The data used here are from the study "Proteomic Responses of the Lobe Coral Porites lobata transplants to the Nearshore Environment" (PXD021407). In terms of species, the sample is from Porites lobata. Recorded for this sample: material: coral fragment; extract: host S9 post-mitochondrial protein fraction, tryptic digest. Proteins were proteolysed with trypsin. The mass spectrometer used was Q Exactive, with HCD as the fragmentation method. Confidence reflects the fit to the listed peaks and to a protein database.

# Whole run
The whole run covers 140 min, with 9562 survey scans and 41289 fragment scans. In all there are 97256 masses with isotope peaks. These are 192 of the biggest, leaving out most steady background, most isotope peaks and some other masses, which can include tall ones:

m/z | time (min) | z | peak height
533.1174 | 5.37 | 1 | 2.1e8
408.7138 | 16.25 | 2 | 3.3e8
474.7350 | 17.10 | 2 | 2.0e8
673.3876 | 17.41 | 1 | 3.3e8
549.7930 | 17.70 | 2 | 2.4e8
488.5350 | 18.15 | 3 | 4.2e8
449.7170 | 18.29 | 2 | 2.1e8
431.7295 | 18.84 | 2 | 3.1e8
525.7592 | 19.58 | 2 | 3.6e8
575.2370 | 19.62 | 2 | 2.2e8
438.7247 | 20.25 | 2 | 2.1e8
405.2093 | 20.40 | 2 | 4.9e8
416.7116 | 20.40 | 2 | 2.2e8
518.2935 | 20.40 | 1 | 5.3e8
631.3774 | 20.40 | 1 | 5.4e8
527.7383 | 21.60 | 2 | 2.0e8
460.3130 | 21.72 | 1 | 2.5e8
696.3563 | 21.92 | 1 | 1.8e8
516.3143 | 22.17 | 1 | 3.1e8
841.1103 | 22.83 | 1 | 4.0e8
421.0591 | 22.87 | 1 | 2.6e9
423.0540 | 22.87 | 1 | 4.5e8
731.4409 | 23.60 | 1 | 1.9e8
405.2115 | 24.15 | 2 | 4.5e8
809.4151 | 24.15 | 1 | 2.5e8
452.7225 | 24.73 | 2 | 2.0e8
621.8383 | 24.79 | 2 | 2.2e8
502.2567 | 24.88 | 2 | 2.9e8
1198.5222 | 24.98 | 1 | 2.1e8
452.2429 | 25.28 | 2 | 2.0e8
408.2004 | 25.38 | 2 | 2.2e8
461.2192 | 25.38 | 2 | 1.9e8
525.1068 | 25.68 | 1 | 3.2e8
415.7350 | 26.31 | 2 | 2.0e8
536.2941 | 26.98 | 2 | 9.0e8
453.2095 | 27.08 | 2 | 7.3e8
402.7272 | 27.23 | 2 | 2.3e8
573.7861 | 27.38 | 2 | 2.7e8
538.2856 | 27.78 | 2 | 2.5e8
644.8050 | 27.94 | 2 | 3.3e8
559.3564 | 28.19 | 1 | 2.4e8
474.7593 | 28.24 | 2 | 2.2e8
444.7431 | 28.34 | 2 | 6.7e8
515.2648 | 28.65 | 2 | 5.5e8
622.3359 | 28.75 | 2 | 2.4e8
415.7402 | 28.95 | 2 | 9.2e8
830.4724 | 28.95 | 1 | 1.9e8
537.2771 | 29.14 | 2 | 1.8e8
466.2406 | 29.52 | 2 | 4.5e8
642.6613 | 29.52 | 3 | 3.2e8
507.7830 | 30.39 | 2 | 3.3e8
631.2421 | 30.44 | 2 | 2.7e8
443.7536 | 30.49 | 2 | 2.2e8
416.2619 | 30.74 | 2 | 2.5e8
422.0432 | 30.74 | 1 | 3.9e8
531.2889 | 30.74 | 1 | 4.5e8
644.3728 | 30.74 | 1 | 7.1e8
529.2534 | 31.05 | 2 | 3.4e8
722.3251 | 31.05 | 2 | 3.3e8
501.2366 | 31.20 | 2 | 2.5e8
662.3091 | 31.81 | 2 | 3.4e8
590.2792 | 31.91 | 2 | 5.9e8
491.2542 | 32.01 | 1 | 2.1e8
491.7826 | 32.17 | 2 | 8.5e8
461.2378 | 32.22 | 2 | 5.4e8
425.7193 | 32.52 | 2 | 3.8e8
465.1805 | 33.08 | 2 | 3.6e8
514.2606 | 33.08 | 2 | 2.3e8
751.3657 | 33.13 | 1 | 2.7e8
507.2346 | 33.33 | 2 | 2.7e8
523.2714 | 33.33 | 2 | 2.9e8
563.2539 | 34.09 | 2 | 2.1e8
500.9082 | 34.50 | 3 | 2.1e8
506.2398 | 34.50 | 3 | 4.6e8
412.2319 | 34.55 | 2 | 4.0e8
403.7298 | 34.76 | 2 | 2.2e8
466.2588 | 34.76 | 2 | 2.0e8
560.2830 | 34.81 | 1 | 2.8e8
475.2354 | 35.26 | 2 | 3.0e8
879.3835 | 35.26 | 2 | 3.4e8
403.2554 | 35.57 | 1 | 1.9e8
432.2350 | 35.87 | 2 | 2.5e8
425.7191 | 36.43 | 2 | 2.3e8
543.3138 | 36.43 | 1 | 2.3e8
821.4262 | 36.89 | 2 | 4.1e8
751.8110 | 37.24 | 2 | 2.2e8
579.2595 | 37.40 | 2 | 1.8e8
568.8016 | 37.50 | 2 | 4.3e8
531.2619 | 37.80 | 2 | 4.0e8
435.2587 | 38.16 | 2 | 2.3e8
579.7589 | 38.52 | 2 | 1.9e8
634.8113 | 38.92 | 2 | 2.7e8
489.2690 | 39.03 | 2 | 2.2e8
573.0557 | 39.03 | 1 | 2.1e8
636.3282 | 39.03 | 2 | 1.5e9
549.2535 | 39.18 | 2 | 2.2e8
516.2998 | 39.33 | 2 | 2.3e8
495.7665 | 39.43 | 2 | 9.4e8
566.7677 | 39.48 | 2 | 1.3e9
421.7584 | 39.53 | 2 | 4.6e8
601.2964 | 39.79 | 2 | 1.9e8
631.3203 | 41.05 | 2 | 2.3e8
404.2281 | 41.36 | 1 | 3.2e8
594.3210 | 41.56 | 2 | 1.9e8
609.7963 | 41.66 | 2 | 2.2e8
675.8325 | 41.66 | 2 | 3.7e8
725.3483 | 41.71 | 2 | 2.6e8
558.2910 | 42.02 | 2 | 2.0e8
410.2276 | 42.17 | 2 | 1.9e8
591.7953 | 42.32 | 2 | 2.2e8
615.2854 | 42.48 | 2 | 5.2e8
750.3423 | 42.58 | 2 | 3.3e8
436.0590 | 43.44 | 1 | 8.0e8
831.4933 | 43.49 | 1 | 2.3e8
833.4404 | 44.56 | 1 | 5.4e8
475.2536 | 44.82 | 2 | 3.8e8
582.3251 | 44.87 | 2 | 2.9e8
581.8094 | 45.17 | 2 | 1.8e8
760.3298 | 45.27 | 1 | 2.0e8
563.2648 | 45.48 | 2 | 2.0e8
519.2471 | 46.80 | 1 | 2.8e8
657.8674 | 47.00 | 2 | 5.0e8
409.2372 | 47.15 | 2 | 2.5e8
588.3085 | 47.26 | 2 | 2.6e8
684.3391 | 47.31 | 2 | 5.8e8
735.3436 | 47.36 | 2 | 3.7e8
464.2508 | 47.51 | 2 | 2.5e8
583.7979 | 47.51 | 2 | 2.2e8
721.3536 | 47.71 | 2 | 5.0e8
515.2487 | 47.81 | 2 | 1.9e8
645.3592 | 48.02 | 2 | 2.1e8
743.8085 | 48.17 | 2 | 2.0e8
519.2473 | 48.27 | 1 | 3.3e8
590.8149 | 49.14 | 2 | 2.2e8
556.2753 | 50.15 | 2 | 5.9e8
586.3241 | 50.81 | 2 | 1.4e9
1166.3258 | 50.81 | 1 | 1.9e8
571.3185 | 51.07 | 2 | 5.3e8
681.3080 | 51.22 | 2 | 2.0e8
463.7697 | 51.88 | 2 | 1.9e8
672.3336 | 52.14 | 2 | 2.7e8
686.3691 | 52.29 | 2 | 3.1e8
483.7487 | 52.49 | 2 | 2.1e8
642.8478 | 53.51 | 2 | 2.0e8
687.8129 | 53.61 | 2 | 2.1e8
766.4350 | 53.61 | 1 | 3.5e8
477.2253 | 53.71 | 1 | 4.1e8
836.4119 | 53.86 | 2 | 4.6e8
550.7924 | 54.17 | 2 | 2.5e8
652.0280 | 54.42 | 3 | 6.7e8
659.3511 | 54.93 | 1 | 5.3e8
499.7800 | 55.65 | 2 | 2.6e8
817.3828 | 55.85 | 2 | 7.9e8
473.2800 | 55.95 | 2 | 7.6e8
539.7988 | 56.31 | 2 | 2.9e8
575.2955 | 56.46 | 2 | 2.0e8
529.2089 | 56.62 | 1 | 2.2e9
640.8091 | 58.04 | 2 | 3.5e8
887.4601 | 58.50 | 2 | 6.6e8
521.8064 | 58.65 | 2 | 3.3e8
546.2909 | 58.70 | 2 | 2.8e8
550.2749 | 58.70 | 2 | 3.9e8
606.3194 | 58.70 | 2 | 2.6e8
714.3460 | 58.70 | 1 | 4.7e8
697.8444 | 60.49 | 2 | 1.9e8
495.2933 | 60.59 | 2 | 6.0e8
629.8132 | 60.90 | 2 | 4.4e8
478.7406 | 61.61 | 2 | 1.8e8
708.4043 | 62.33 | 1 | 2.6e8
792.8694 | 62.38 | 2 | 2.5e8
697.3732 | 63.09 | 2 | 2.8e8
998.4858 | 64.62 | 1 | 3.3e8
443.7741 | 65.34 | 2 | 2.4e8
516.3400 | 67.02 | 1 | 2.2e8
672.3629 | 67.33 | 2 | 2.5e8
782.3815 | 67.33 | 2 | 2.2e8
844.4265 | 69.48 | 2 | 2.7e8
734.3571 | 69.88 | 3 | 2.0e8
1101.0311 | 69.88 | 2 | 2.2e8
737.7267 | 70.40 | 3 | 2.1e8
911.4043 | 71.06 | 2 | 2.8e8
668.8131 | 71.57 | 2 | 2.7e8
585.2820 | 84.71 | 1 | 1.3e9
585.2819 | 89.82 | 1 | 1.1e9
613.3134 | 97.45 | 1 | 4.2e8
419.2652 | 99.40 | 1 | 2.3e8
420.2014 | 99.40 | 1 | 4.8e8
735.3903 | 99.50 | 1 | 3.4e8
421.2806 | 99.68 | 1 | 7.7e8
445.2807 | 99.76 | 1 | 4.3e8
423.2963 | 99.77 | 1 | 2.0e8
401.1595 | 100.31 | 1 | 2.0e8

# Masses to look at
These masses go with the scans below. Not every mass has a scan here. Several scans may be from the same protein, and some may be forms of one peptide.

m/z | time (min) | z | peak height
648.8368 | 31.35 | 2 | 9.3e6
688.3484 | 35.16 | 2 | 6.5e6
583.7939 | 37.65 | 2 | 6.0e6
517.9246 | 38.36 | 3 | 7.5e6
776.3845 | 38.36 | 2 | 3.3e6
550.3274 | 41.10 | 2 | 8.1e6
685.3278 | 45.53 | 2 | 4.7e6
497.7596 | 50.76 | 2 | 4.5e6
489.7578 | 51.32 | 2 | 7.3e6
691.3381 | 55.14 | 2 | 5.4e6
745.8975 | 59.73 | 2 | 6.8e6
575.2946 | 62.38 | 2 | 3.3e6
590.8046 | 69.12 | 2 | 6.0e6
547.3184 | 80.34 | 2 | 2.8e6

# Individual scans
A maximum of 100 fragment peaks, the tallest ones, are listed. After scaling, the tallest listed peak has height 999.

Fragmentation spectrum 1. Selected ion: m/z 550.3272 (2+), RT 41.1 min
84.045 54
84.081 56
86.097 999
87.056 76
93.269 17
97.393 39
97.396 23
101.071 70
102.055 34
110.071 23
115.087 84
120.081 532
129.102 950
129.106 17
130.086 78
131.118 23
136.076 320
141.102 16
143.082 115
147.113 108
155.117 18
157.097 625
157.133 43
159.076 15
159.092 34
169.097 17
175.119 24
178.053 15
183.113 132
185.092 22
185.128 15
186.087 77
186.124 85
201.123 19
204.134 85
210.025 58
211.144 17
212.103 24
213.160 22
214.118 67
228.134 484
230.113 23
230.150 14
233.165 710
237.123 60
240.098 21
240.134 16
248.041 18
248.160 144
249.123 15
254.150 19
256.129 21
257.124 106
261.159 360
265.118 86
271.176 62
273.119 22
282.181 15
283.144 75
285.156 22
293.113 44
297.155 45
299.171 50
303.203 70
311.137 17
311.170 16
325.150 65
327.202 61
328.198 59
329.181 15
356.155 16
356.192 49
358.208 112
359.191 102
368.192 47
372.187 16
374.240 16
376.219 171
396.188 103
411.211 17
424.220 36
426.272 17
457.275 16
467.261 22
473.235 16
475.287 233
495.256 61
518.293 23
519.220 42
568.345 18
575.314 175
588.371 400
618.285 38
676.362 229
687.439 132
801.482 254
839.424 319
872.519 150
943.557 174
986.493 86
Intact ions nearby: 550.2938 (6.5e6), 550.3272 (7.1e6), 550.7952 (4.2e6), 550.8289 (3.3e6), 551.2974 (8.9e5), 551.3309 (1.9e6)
Fragment assignments: y1 (147.113), y2 (248.160), y3 (376.219), y4 (475.287), y5 (588.371), y6 (687.439), y7 (801.482), y8 (872.519), y9 (943.557), b2 (157.097), b3 (228.134), b4 (299.171), y1-NH3 (130.086), y2-H2O (230.150), y3-H2O (358.208), y3-NH3 (359.191), y4-H2O (457.275), b5-NH3 (396.188), b6-NH3 (495.256), a2 (129.102), a4 (271.176), internal AA-CO (115.087), internal AA (143.082), internal AN (186.087), internal NV-CO (186.124), internal QT-H2O (212.103), internal VL (213.160), internal NV (214.118), internal QT (230.113), internal AAN (257.124), internal ANV (285.156), internal VQT-H2O (311.170), internal NVL (327.202), internal VQT (329.181), internal VAAN (356.192), internal NVLV (426.272), Imm-Q-NH3 (84.045), Imm-K-NH3 (84.081), Imm-L/I (86.097), Imm-N (87.056), Imm-Q (101.071)
Candidates, best first:
  GVAANVLVQTK	99%
Protein: H15 domain-containing protein (PLOB_00043978, A0ABN8PKB8)
Another precursor seems to contribute: IFYTGGSAVGK (2+), giving y2 (204.134), b2 (261.159), y3 (303.203), y4 (374.240), b3 (424.220), y6 (518.293), y7 (575.314), y8 (676.362), y9 (839.424), y10 (986.493)

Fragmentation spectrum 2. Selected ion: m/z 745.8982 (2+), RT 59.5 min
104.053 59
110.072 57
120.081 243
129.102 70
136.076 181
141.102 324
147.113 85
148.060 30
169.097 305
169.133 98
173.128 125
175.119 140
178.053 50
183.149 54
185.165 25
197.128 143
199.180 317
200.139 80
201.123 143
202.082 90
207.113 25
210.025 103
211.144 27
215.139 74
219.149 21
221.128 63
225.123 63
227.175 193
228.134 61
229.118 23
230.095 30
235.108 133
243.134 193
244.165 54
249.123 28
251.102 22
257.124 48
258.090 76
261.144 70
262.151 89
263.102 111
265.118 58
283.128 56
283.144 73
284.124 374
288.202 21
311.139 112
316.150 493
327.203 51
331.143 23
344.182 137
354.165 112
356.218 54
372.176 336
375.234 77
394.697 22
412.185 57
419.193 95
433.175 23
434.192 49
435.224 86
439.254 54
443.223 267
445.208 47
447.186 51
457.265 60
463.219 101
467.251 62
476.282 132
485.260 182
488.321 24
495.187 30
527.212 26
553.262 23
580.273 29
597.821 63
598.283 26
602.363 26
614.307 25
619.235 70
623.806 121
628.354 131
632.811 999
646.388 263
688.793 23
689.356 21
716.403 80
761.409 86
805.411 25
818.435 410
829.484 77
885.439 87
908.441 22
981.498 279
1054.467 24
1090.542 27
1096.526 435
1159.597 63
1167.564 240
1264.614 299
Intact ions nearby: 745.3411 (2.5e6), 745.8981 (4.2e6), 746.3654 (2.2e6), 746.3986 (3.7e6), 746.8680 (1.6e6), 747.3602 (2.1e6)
Fragment assignments: y1 (175.119), y2 (288.202), y4 (476.282), y6 (646.388), y7 (761.409), y8 (818.435), y9 (981.498), y10 (1096.526), y11 (1167.564), y12 (1264.614), y12 2+ (632.811), y13 2+ (689.356), b2 (227.175), y12-H2O 2+ (623.806), a2 (199.180), internal PAD (284.124), internal PADY (447.186), internal PADYGD (619.235), Imm-Y (136.076)
Candidates, best first:
  LLPADYGDGISTLR	70%
  LIPADYGDGISTLR	25%
Mass alone cannot separate the I and L versions.
Protein: Peroxidase (PLOB_00007433, A0ABN8QNI7)

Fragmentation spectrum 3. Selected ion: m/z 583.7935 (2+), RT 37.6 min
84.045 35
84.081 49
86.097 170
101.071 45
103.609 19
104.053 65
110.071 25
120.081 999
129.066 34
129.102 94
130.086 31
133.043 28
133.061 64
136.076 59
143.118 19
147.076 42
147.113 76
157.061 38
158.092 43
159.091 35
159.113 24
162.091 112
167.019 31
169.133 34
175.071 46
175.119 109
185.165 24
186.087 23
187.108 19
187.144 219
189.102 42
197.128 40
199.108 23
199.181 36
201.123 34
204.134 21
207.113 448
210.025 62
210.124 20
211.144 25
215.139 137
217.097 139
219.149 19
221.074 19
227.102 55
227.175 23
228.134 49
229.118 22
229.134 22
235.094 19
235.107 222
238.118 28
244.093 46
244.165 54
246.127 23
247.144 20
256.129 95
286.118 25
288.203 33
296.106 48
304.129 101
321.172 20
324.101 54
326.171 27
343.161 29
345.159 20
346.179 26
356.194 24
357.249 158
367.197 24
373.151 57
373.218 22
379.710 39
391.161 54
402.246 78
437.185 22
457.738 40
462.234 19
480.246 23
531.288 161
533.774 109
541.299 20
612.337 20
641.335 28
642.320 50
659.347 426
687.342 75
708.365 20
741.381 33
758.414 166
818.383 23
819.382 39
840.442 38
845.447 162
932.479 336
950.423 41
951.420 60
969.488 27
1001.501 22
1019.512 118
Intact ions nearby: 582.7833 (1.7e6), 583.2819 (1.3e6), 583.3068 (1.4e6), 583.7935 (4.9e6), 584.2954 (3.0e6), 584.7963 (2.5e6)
Fragment assignments: y1 (175.119), y2 (288.203), y3 (402.246), y4 (531.288), y5 (659.347), y6 (758.414), y6 2+ (379.710), y7 (845.447), y8 (932.479), y9 (1019.512), b2 (235.107), y1-NH3 (158.092), y5-H2O (641.335), y5-NH3 (642.320), y5-H2O 2+ (321.172), y6-NH3 (741.381), y8-H2O 2+ (457.738), y9-H2O (1001.501), b2-H2O (217.097), b3-H2O (304.129), b4-H2O (391.161), a2 (207.113), internal SS-CO (147.076), internal SS-H2O (157.061), internal SV-CO (159.113), internal SS (175.071), internal SV (187.108), internal VQ (228.134), internal EN (244.093), Imm-E-H2O (84.045), Imm-L/I (86.097), Imm-Q (101.071), Imm-F (120.081)
Candidates, best first:
  FSSSVQENLR	99%
Protein: Peroxidase (PLOB_00007433, A0ABN8QNI7)
Another precursor seems to contribute: TIMMGGAEPTR (2+), giving b2 (215.139), b3 (346.179), y3 (373.218), y7 (687.342), y8 (818.383)

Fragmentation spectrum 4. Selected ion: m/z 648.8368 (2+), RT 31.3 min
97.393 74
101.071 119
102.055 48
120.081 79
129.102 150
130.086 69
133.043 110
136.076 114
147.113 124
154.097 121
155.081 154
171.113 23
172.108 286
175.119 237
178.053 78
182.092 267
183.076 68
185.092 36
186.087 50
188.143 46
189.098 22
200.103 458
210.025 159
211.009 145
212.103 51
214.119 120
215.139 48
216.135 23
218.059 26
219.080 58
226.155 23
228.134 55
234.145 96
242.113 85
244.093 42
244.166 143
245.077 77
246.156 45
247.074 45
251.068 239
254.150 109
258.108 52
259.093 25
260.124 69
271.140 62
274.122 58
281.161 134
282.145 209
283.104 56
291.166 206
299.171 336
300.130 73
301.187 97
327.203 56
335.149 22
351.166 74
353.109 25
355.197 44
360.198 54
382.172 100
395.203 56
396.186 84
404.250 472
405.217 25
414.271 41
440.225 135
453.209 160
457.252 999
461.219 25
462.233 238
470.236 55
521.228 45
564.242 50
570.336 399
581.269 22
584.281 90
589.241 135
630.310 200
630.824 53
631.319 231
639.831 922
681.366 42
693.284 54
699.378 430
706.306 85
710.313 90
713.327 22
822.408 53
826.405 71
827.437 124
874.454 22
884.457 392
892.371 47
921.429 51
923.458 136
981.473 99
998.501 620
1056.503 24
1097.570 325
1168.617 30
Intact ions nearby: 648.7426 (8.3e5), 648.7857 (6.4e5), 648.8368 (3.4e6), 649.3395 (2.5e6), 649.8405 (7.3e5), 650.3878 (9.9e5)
Fragment assignments: y1 (175.119), y2 (246.156), y3 (360.198), y4 (457.252), y5 (570.336), y6 (699.378), y7 (827.437), y8 (884.457), y9 (998.501), y10 (1097.570), y11 (1168.617), b2 (200.103), b3 (299.171), b5 (470.236), y4-NH3 (440.225), y6-H2O (681.366), y7-H2O 2+ (405.217), y9-NH3 (981.473), b2-H2O (182.092), b2-NH3 (183.076), b3-H2O (281.161), b3-NH3 (282.145), b4-H2O (395.203), b4-NH3 (396.186), b5-NH3 (453.209), b6-NH3 (581.269), b7-NH3 (710.313), b8-H2O (822.408), a1 (101.071), a2 (172.108), prec-H2O 2+ (639.831), internal AV (171.113), internal GQ (186.087), internal PN (212.103), internal VN (214.119), internal QE (258.108), internal VNG (271.140), internal NGQ (300.130), Imm-E (102.055)
Candidates, best first:
  QAVNGQELPNAR	99%
Protein: Peroxidase (PLOB_00007433, A0ABN8QNI7)

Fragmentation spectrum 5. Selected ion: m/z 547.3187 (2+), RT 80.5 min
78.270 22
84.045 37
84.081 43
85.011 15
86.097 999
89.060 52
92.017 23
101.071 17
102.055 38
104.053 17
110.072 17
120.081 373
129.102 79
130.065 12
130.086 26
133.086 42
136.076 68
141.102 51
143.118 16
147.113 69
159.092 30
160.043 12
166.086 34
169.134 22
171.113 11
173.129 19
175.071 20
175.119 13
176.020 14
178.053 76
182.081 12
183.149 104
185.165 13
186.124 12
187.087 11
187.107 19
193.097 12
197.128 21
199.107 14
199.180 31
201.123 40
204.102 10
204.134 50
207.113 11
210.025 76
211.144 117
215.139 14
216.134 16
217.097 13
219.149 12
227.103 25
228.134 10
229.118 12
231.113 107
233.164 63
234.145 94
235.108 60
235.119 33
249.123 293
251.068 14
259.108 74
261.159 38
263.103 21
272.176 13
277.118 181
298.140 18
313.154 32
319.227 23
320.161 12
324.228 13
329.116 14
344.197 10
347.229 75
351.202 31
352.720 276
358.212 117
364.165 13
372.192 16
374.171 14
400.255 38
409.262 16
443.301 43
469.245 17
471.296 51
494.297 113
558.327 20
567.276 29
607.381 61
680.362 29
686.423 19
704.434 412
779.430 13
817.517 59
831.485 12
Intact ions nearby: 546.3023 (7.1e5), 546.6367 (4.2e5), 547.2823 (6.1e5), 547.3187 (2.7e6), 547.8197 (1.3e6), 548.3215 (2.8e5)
Fragment assignments: y1 (147.113), y2 (234.145), y3 (347.229), y4 (494.297), y5 (607.381), y6 (704.434), y6 2+ (352.720), y7 (817.517), y7 2+ (409.262), b2 (277.118), y1-H2O (129.102), y1-NH3 (130.086), y2-H2O (216.134), y6-H2O (686.423), y7-H2O 2+ (400.255), b2-H2O (259.108), b3-H2O (372.192), b4-H2O (469.245), a1 (102.055), a2 (249.123), internal LS-CO (173.129), internal LP-CO (183.149), internal LS (201.123), internal LP (211.144), internal FL-CO (233.164), internal FL (261.159), internal LPL (324.228), internal FLP (358.212), internal FLPL (471.296), internal PLFLS (558.327), Imm-E-H2O (84.045), Imm-K-NH3 (84.081), Imm-L/I (86.097), Imm-F (120.081)
Candidates, best first:
  EFLPLFLSK	99%
Protein: Peroxidase (PLOB_00007433, A0ABN8QNI7)

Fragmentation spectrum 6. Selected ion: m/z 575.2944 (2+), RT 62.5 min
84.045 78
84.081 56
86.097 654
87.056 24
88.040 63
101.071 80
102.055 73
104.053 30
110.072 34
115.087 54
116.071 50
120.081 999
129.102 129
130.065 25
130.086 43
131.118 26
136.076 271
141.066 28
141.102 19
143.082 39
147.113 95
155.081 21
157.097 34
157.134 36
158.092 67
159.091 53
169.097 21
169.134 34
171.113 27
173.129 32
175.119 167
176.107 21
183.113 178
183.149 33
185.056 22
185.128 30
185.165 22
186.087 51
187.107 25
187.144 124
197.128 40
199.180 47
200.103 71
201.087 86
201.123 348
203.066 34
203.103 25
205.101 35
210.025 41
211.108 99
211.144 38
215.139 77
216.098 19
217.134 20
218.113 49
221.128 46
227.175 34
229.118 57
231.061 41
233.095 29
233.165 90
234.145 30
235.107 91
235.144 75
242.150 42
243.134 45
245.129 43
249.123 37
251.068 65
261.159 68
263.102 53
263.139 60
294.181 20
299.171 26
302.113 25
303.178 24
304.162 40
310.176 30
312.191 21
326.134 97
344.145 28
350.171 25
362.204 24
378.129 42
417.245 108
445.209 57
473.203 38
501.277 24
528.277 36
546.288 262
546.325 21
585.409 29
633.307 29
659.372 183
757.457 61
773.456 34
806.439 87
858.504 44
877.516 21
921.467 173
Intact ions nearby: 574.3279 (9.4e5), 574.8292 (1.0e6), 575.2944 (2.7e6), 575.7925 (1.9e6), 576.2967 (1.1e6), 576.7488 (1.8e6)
Fragment assignments: y1 (175.119), y2 (304.162), y3 (417.245), y4 (546.288), y5 (659.372), y6 (806.439), y7 (921.467), b2 (229.118), b3 (344.145), y1-NH3 (158.092), y4-H2O (528.277), b2-H2O (211.108), b3-H2O (326.134), b4-H2O (473.203), a1 (102.055), a2 (201.123), internal IE-CO (215.139), internal FI-CO (233.165), internal DF-CO (235.107), internal IE (243.134), internal FI (261.159), internal DF (263.102), Imm-E-H2O (84.045), Imm-L/I (86.097), Imm-D (88.040), Imm-F (120.081)
Candidates, best first:
  EVDFIELER	99%
Protein: Peroxidase (PLOB_00007433, A0ABN8QNI7)

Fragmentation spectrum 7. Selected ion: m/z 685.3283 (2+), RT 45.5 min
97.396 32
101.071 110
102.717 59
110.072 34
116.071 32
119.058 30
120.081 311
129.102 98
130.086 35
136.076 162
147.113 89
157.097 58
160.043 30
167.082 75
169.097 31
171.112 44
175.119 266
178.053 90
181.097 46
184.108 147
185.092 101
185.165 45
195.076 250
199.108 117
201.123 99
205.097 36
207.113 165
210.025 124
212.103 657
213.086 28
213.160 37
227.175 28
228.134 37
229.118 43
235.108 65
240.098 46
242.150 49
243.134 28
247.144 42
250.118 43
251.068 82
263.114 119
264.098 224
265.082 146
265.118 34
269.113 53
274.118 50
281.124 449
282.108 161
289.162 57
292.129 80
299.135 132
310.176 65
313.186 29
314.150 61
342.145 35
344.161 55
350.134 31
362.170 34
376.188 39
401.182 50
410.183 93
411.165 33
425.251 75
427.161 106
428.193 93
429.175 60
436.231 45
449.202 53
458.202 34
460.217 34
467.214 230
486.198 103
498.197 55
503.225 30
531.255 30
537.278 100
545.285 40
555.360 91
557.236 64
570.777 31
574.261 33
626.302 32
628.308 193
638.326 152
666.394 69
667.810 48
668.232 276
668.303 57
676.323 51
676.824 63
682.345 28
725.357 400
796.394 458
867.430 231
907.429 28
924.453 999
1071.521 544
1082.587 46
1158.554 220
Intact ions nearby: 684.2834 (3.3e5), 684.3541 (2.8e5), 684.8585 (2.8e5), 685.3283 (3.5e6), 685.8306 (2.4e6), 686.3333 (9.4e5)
Fragment assignments: y1 (175.119), y2 (289.162), y3 (436.231), y4 (537.278), y5 (638.326), y6 (725.357), y7 (796.394), y8 (867.430), y9 (924.453), y10 (1071.521), y11 (1158.554), y12 2+ (628.308), b2 (212.103), b3 (299.135), b5 (503.225), b6 (574.261), y9-NH3 (907.429), y11-H2O 2+ (570.777), b2-NH3 (195.076), b3-H2O (281.124), b3-NH3 (282.108), b4-H2O (428.193), b4-NH3 (429.175), b5-NH3 (486.198), b6-NH3 (557.236), a2 (184.108), prec-H2O 2+ (676.323), internal PS-CO (157.097), internal PS-H2O (167.082), internal PS (185.092), internal FG (205.097), internal SF-CO (207.113), internal SF (235.108), internal SFG-H2O (274.118), internal SFG (292.129), internal PSFGA (460.217), internal PSFGAA (531.255), Imm-F (120.081), prec-H2O 2+ isotope (676.824)
Candidates, best first:
  NPSFGAASTTFNR	99%
Protein: Peroxidase (PLOB_00007433, A0ABN8QNI7)

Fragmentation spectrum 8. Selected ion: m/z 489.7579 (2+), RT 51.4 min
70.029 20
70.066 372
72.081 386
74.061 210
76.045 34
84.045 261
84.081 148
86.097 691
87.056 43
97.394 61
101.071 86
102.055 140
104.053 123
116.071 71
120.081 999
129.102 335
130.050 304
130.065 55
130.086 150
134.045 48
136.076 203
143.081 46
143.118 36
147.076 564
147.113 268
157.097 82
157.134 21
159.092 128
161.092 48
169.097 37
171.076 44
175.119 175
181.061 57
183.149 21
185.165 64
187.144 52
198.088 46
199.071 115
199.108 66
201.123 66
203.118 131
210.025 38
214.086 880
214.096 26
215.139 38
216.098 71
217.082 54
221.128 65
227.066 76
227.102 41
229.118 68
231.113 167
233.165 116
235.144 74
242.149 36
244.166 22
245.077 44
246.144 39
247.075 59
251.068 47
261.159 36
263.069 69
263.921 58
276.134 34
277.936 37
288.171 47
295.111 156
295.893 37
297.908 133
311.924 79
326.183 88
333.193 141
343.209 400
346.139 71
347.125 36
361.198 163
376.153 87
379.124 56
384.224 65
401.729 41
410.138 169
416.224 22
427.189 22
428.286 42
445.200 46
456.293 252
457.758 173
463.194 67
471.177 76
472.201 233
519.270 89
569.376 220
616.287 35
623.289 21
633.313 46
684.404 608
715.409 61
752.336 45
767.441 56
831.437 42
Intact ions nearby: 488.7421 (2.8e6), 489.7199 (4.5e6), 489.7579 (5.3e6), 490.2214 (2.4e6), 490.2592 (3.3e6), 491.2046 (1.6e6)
Fragment assignments: y1 (175.119), y3 (343.209), y4 (456.293), y5 (569.376), y6 (684.404), y7 (831.437), y7 2+ (416.224), b2 (295.111), b3 (410.138), y3-NH3 (326.183), y7-CH4SO (767.441), y7-CH4SO 2+ (384.224), b2-CH4SO (231.113), b3-CH4SO (346.139), prec-CH4SO 2+ (457.758), internal M(ox)DL (376.153), Imm-P (70.066), Imm-L/I (86.097), Imm-M (104.053), Imm-F (120.081)
Candidates, best first:
  FM(ox)DLLPAR	99%
Protein: Peroxidase (PLOB_00007433, A0ABN8QNI7)

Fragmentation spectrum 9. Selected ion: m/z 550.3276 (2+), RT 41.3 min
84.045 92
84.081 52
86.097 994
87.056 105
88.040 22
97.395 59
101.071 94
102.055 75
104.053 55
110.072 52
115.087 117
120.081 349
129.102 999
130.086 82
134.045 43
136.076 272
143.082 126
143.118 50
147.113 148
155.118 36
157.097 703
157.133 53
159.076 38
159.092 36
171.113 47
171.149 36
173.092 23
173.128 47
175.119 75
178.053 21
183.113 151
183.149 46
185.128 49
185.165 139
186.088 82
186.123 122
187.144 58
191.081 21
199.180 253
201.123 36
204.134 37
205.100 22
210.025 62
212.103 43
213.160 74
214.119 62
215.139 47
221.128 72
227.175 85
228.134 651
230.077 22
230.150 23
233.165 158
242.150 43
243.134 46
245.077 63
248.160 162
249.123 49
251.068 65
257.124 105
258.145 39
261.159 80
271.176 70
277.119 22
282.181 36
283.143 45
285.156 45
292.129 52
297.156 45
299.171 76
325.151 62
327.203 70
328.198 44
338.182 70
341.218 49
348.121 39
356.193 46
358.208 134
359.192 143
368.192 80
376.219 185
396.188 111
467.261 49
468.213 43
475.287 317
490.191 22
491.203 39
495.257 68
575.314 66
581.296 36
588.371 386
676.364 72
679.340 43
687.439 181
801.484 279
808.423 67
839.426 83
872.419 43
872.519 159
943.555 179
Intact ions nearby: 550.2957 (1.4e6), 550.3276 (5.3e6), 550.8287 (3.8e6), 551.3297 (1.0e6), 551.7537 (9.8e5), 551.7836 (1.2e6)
Same precursor as scan 1 and at about the same time. Recurring here: scan 1's y2, y3, y4, y5, y6, y7, y8 and y9.
Fragment assignments: y1 (147.113), y2 (248.160), y3 (376.219), y4 (475.287), y5 (588.371), y6 (687.439), y7 (801.484), y8 (872.519), y9 (943.555), b2 (157.097), b3 (228.134), b4 (299.171), y1-NH3 (130.086), y2-H2O (230.150), y3-H2O (358.208), y3-NH3 (359.192), b5-NH3 (396.188), b6-NH3 (495.257), a2 (129.102), a4 (271.176), internal AA-CO (115.087), internal AA (143.082), internal VA-CO (143.118), internal VA (171.113), internal VL-CO (185.165), internal AN (186.088), internal NV-CO (186.123), internal VL (213.160), internal NV (214.119), internal VAA (242.150), internal AAN (257.124), internal ANV (285.156), internal NVL (327.203), internal LVQ (341.218), internal VAAN (356.193), Imm-Q-NH3 (84.045), Imm-K-NH3 (84.081), Imm-L/I (86.097), Imm-N (87.056), Imm-Q (101.071)
Candidates, best first:
  GVAANVLVQTK	99%
Protein: H15 domain-containing protein (PLOB_00043978, A0ABN8PKB8)

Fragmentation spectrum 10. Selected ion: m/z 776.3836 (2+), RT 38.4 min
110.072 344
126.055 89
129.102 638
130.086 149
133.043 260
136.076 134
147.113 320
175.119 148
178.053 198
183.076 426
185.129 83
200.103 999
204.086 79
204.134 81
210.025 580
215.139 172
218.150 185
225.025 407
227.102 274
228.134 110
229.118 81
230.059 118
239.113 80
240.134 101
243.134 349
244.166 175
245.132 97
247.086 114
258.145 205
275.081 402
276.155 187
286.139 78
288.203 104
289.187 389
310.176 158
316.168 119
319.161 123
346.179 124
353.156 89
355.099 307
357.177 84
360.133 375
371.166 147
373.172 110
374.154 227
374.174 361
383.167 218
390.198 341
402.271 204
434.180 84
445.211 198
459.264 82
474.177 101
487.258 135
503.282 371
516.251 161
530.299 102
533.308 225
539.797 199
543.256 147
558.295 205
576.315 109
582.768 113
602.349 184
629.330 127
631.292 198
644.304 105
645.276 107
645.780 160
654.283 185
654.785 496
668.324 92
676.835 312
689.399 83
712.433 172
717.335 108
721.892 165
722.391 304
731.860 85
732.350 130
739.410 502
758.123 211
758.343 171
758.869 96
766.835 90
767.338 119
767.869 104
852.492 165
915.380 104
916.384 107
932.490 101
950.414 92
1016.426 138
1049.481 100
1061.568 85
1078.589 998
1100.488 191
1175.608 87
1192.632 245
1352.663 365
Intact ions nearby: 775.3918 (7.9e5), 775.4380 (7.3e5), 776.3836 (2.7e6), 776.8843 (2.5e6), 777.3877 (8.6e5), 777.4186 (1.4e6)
Fragment assignments: y1 (147.113), y2 (276.155), y3 (390.198), y4 (503.282), y5 (602.349), y6 (739.410), y7 (852.492), y9 (1078.589), y9 2+ (539.797), y10 (1192.632), y11 (1352.663), y11 2+ (676.835), b2 (200.103), b3 (360.133), b4 (474.177), b8 (950.414), b9 (1049.481), y1-H2O (129.102), y1-NH3 (130.086), y2-H2O (258.145), y3-NH3 (373.172), y9-NH3 (1061.568), y10-NH3 (1175.608), y11-NH3 2+ (668.324), y12-H2O 2+ (731.860), y12-NH3 2+ (732.350), b2-NH3 (183.076), prec-NH3 2+ (767.869), internal LNE (357.177), internal PEIHV (576.315), internal PEIHVL (689.399), Imm-H (110.072), Imm-C(cam) (133.043)
Candidates, best first:
  AQC(cam)NPEIHVLNEK	99%
Protein: Platelet-derived growth factor (PDGF) family profile domain-containing protein (PLOB_00012803, A0ABN8R0B3)

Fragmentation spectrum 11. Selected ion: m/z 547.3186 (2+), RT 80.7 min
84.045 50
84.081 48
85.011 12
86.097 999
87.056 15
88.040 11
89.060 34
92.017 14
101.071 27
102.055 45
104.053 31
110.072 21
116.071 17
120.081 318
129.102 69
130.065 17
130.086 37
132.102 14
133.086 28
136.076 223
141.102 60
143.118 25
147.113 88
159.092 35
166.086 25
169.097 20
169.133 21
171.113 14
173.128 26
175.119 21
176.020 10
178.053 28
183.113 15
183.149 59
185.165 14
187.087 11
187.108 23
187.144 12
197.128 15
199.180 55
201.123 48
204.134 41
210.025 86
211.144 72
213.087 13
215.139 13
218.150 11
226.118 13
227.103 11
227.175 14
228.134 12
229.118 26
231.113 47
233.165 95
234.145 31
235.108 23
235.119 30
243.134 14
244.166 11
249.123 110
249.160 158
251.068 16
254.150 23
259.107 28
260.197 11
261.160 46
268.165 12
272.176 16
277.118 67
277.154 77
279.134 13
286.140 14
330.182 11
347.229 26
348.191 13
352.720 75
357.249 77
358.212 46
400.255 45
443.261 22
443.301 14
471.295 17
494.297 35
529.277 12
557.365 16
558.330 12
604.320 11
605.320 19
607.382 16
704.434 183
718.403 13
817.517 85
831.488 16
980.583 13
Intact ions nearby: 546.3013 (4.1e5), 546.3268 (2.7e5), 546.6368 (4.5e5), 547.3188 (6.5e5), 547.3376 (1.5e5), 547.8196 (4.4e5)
Same precursor as scan 5 and at about the same time. Recurring here: scan 5's y1, y2, y3, y4, y5, y6, y6 2+ and y7.
Fragment assignments: y1 (147.113), y2 (234.145), y3 (347.229), y4 (494.297), y5 (607.382), y6 (704.434), y6 2+ (352.720), y7 (817.517), b2 (277.118), y1-H2O (129.102), y1-NH3 (130.086), y7-H2O 2+ (400.255), b2-H2O (259.107), a1 (102.055), a2 (249.123), internal LS-CO (173.128), internal LS-H2O (183.113), internal LP-CO (183.149), internal LS (201.123), internal LP (211.144), internal FL-CO (233.165), internal FL (261.160), internal FLS-H2O (330.182), internal FLS (348.191), internal FLP (358.212), internal FLPL (471.295), internal PLFLS (558.330), Imm-E-H2O (84.045), Imm-K-NH3 (84.081), Imm-L/I (86.097), Imm-F (120.081)
Candidates, best first:
  EFLPLFLSK	99%
Protein: Peroxidase (PLOB_00007433, A0ABN8QNI7)

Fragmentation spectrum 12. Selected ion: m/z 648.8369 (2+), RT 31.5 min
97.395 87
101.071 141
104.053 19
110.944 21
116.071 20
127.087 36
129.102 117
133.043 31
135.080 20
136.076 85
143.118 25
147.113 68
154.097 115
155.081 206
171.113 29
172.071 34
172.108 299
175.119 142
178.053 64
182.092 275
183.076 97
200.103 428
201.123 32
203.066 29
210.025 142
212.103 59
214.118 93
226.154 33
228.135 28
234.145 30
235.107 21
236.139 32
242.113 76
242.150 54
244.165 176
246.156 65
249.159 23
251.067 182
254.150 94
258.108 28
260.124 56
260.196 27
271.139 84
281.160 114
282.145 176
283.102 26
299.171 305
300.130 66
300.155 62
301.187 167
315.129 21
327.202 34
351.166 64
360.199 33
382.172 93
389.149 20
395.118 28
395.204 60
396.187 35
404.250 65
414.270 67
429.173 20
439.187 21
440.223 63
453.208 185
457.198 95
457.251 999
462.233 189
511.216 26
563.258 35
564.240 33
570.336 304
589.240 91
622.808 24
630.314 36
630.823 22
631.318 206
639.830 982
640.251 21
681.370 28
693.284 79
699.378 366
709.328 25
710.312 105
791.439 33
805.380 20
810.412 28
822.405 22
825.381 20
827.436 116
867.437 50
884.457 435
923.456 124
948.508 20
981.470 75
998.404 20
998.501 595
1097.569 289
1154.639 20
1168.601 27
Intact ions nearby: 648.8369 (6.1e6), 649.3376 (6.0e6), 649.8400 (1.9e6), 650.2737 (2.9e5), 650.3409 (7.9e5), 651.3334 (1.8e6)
Same precursor as scan 4 and at about the same time. Shared peaks include that scan's y4, y5, y6, y7, y8, y9, y10 and y11.
Fragment assignments: y1 (175.119), y2 (246.156), y3 (360.199), y4 (457.251), y5 (570.336), y6 (699.378), y7 (827.436), y8 (884.457), y9 (998.501), y10 (1097.569), y11 (1168.601), b2 (200.103), b3 (299.171), y4-NH3 (440.223), y6-H2O (681.370), y7-NH3 (810.412), y8-NH3 (867.437), y9-NH3 (981.470), b2-H2O (182.092), b2-NH3 (183.076), b3-H2O (281.160), b3-NH3 (282.145), b4-H2O (395.204), b4-NH3 (396.187), b5-NH3 (453.208), b7-H2O (709.328), b7-NH3 (710.312), b8-H2O (822.405), a1 (101.071), a2 (172.108), prec-H2O 2+ (639.830), internal AV-CO (143.118), internal AV (171.113), internal NG (172.071), internal PN (212.103), internal VN (214.118), internal QE (258.108), internal VNG (271.139), internal NGQ (300.130), internal GQE (315.129), internal NGQE (429.173)
Candidates, best first:
  QAVNGQELPNAR	99%
Protein: Peroxidase (PLOB_00007433, A0ABN8QNI7)

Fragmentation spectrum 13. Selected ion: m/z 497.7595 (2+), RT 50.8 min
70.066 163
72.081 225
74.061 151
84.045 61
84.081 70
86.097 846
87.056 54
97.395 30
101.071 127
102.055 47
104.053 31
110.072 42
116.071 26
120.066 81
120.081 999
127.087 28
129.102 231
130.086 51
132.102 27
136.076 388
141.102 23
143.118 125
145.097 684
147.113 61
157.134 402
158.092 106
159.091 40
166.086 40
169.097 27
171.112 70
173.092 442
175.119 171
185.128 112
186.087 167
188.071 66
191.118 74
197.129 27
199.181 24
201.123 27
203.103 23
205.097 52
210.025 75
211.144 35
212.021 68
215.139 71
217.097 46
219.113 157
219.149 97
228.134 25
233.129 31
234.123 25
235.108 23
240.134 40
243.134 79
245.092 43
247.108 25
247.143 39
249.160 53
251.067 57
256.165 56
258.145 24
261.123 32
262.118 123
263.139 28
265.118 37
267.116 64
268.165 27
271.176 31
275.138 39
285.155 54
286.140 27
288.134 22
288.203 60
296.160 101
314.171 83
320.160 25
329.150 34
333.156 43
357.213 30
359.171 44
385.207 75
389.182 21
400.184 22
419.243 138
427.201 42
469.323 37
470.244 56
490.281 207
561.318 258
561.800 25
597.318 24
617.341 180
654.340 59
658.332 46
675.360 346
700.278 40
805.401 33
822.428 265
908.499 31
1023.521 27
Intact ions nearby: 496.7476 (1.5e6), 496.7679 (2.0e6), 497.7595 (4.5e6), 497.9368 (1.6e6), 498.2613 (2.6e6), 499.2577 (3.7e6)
Fragment assignments: y1 (175.119), y2 (288.203), y3 (419.243), y4 (490.281), y5 (561.318), y6 (675.360), y7 (822.428), b2 (173.092), b3 (320.160), y1-NH3 (158.092), y2-NH3 (271.176), y6-NH3 (658.332), y7-NH3 (805.401), a1 (74.061), a2 (145.097), internal NA (186.087), internal AF-CO (191.118), internal AF (219.113), internal FN-CO (234.123), internal FN (262.118), internal AFN (333.156), Imm-L/I (86.097), Imm-N (87.056), Imm-M (104.053), Imm-F (120.081)
Candidates, best first:
  TAFNAAMLR	99%
Protein: Peroxidase (PLOB_00007433, A0ABN8QNI7)

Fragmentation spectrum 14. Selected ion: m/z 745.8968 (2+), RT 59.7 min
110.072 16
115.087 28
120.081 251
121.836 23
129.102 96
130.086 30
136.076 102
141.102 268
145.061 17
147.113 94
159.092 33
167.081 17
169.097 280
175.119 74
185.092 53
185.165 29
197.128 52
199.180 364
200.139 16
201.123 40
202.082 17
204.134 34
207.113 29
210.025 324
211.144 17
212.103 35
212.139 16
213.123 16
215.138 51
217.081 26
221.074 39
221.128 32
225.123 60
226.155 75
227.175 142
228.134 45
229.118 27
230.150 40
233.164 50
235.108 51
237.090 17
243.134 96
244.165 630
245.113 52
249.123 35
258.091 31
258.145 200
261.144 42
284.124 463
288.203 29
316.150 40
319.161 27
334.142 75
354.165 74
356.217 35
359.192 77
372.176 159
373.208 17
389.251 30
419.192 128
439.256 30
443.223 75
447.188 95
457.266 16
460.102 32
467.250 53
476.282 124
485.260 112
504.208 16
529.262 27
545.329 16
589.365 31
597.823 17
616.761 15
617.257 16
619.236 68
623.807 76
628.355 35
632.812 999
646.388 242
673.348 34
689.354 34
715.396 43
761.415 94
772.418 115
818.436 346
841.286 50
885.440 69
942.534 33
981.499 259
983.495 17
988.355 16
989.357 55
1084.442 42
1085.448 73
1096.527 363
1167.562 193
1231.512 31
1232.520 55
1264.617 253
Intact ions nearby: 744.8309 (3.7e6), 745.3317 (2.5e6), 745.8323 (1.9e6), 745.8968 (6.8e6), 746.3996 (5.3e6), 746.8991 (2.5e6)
Fragment assignments: y1 (175.119), y2 (288.203), y3 (389.251), y4 (476.282), y5 (589.365), y6 (646.388), y7 (761.415), y8 (818.436), y9 (981.499), y10 (1096.527), y11 (1167.562), y12 (1264.617), y12 2+ (632.812), y13 2+ (689.354), b2 (227.175), b6 (673.348), y12-H2O 2+ (623.807), a2 (199.180), internal GIS (258.145), internal PAD (284.124), internal GIST (359.192), internal PADY (447.188), internal PADYG (504.208), internal PADYGD (619.236), Imm-Y (136.076)
Candidates, best first:
  LLPADYGDGISTLR	70%
  LIPADYGDGISTLR	25%
Mass alone cannot separate the I and L versions.
Protein: Peroxidase (PLOB_00007433, A0ABN8QNI7)

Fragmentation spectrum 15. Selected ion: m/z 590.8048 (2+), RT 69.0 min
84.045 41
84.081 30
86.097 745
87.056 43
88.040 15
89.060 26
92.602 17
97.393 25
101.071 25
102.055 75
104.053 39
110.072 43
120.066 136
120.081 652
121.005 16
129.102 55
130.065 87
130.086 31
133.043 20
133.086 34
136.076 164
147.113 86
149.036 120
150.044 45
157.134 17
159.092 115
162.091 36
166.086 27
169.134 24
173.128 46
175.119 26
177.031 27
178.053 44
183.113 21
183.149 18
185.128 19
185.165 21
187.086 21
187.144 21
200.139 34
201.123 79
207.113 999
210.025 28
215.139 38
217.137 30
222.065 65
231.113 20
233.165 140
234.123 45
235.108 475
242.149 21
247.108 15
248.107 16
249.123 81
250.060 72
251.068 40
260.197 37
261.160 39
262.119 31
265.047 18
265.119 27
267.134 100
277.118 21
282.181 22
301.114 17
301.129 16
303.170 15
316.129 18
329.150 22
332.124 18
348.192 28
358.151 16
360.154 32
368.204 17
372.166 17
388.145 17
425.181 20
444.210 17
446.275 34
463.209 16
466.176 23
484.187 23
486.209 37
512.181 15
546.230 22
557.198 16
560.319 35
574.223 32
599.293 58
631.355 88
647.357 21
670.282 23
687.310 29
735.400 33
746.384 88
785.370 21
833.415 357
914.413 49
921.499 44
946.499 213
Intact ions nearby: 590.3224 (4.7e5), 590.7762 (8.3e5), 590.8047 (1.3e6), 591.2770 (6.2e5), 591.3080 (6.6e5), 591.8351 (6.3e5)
Fragment assignments: y1 (147.113), y2 (260.197), y3 (446.275), y4 (560.319), y5 (631.355), y6 (746.384), y7 (833.415), y8 (946.499), b2 (235.108), b3 (348.192), y1-H2O (129.102), y1-NH3 (130.086), a2 (207.113), internal IS-CO (173.128), internal IS-H2O (183.113), internal IS (201.123), internal FI-CO (233.165), internal FI (261.160), internal DAN (301.114), internal NW (301.129), internal ANW (372.166), internal SDAN (388.145), Imm-K-NH3 (84.081), Imm-L/I (86.097), Imm-N (87.056), Imm-D (88.040), Imm-F (120.081), Imm-W (159.092)
Candidates, best first:
  SFISDANWLK	99%
Protein: Peroxidase (PLOB_00007433, A0ABN8QNI7)

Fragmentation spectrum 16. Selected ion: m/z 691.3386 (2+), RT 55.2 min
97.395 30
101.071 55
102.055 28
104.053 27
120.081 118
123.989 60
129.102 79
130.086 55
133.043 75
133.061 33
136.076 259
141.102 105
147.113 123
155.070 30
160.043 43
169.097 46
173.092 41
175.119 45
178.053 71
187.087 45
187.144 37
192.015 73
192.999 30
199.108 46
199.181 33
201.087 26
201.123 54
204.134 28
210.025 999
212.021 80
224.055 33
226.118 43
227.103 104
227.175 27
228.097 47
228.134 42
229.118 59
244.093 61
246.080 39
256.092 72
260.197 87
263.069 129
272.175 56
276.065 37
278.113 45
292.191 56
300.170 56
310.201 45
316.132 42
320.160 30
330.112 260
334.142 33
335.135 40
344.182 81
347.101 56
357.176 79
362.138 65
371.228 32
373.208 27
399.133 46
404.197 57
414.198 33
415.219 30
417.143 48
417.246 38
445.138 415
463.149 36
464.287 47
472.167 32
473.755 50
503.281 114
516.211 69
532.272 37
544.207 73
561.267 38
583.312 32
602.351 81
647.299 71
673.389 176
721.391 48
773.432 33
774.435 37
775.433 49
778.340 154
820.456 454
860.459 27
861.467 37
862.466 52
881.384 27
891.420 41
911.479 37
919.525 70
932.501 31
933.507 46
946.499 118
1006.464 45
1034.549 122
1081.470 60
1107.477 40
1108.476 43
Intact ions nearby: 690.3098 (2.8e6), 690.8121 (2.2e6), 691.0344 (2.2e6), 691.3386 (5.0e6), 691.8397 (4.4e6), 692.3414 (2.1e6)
Fragment assignments: y1 (147.113), y2 (260.197), y4 (503.281), y5 (602.351), y6 (673.389), y7 (820.456), y8 (919.525), y9 (1034.549), b2 (201.087), b4 (463.149), y1-H2O (129.102), y1-NH3 (130.086), y3-H2O (371.228), b3-H2O (330.112), b4-H2O (445.138), b5-H2O (544.207), a1 (102.055), a2 (173.092), internal NEI (357.176), internal M(ox)DV (362.138), internal AVNE (414.198), internal VFAV (417.246), Imm-M (104.053), Imm-F (120.081)
Candidates, best first:
  EAM(ox)DVFAVNEIK	99%
Protein: Peroxidase (PLOB_00007433, A0ABN8QNI7)

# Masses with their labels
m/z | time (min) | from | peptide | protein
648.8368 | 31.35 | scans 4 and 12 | QAVNGQELPNAR | Peroxidase (A0ABN8QNI7)
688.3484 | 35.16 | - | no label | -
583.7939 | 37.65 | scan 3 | FSSSVQENLR | Peroxidase (A0ABN8QNI7)
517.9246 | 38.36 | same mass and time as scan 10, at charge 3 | AQC(cam)NPEIHVLNEK | Platelet-derived growth factor (PDGF) family profile domain-containing protein (A0ABN8R0B3)
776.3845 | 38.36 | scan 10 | AQC(cam)NPEIHVLNEK | Platelet-derived growth factor (PDGF) family profile domain-containing protein (A0ABN8R0B3)
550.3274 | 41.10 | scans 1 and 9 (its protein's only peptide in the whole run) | GVAANVLVQTK | H15 domain-containing protein (A0ABN8PKB8) (rests on one peptide)
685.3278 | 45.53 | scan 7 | NPSFGAASTTFNR | Peroxidase (A0ABN8QNI7)
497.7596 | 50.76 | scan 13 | TAFNAAMLR | Peroxidase (A0ABN8QNI7)
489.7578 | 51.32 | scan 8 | FM(ox)DLLPAR | Peroxidase (A0ABN8QNI7)
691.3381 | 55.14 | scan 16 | EAM(ox)DVFAVNEIK | Peroxidase (A0ABN8QNI7)
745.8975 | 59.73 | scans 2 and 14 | LLPADYGDGISTLR (I or L uncertain) | Peroxidase (A0ABN8QNI7)
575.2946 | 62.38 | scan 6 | EVDFIELER | Peroxidase (A0ABN8QNI7)
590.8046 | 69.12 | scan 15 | SFISDANWLK | Peroxidase (A0ABN8QNI7)
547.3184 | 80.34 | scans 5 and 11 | EFLPLFLSK | Peroxidase (A0ABN8QNI7)

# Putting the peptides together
- Scans 2, 3, 4, 5, 6, 7, 8, 11, 12, 13, 14, 15 and 16: 10 peptides of Peroxidase (PLOB_00007433, A0ABN8QNI7). These scans cover residues 142-151, 198-209, 230-268, 339-347, 406-413, 492-500, 605-614 and 737-745 of its 792 residues.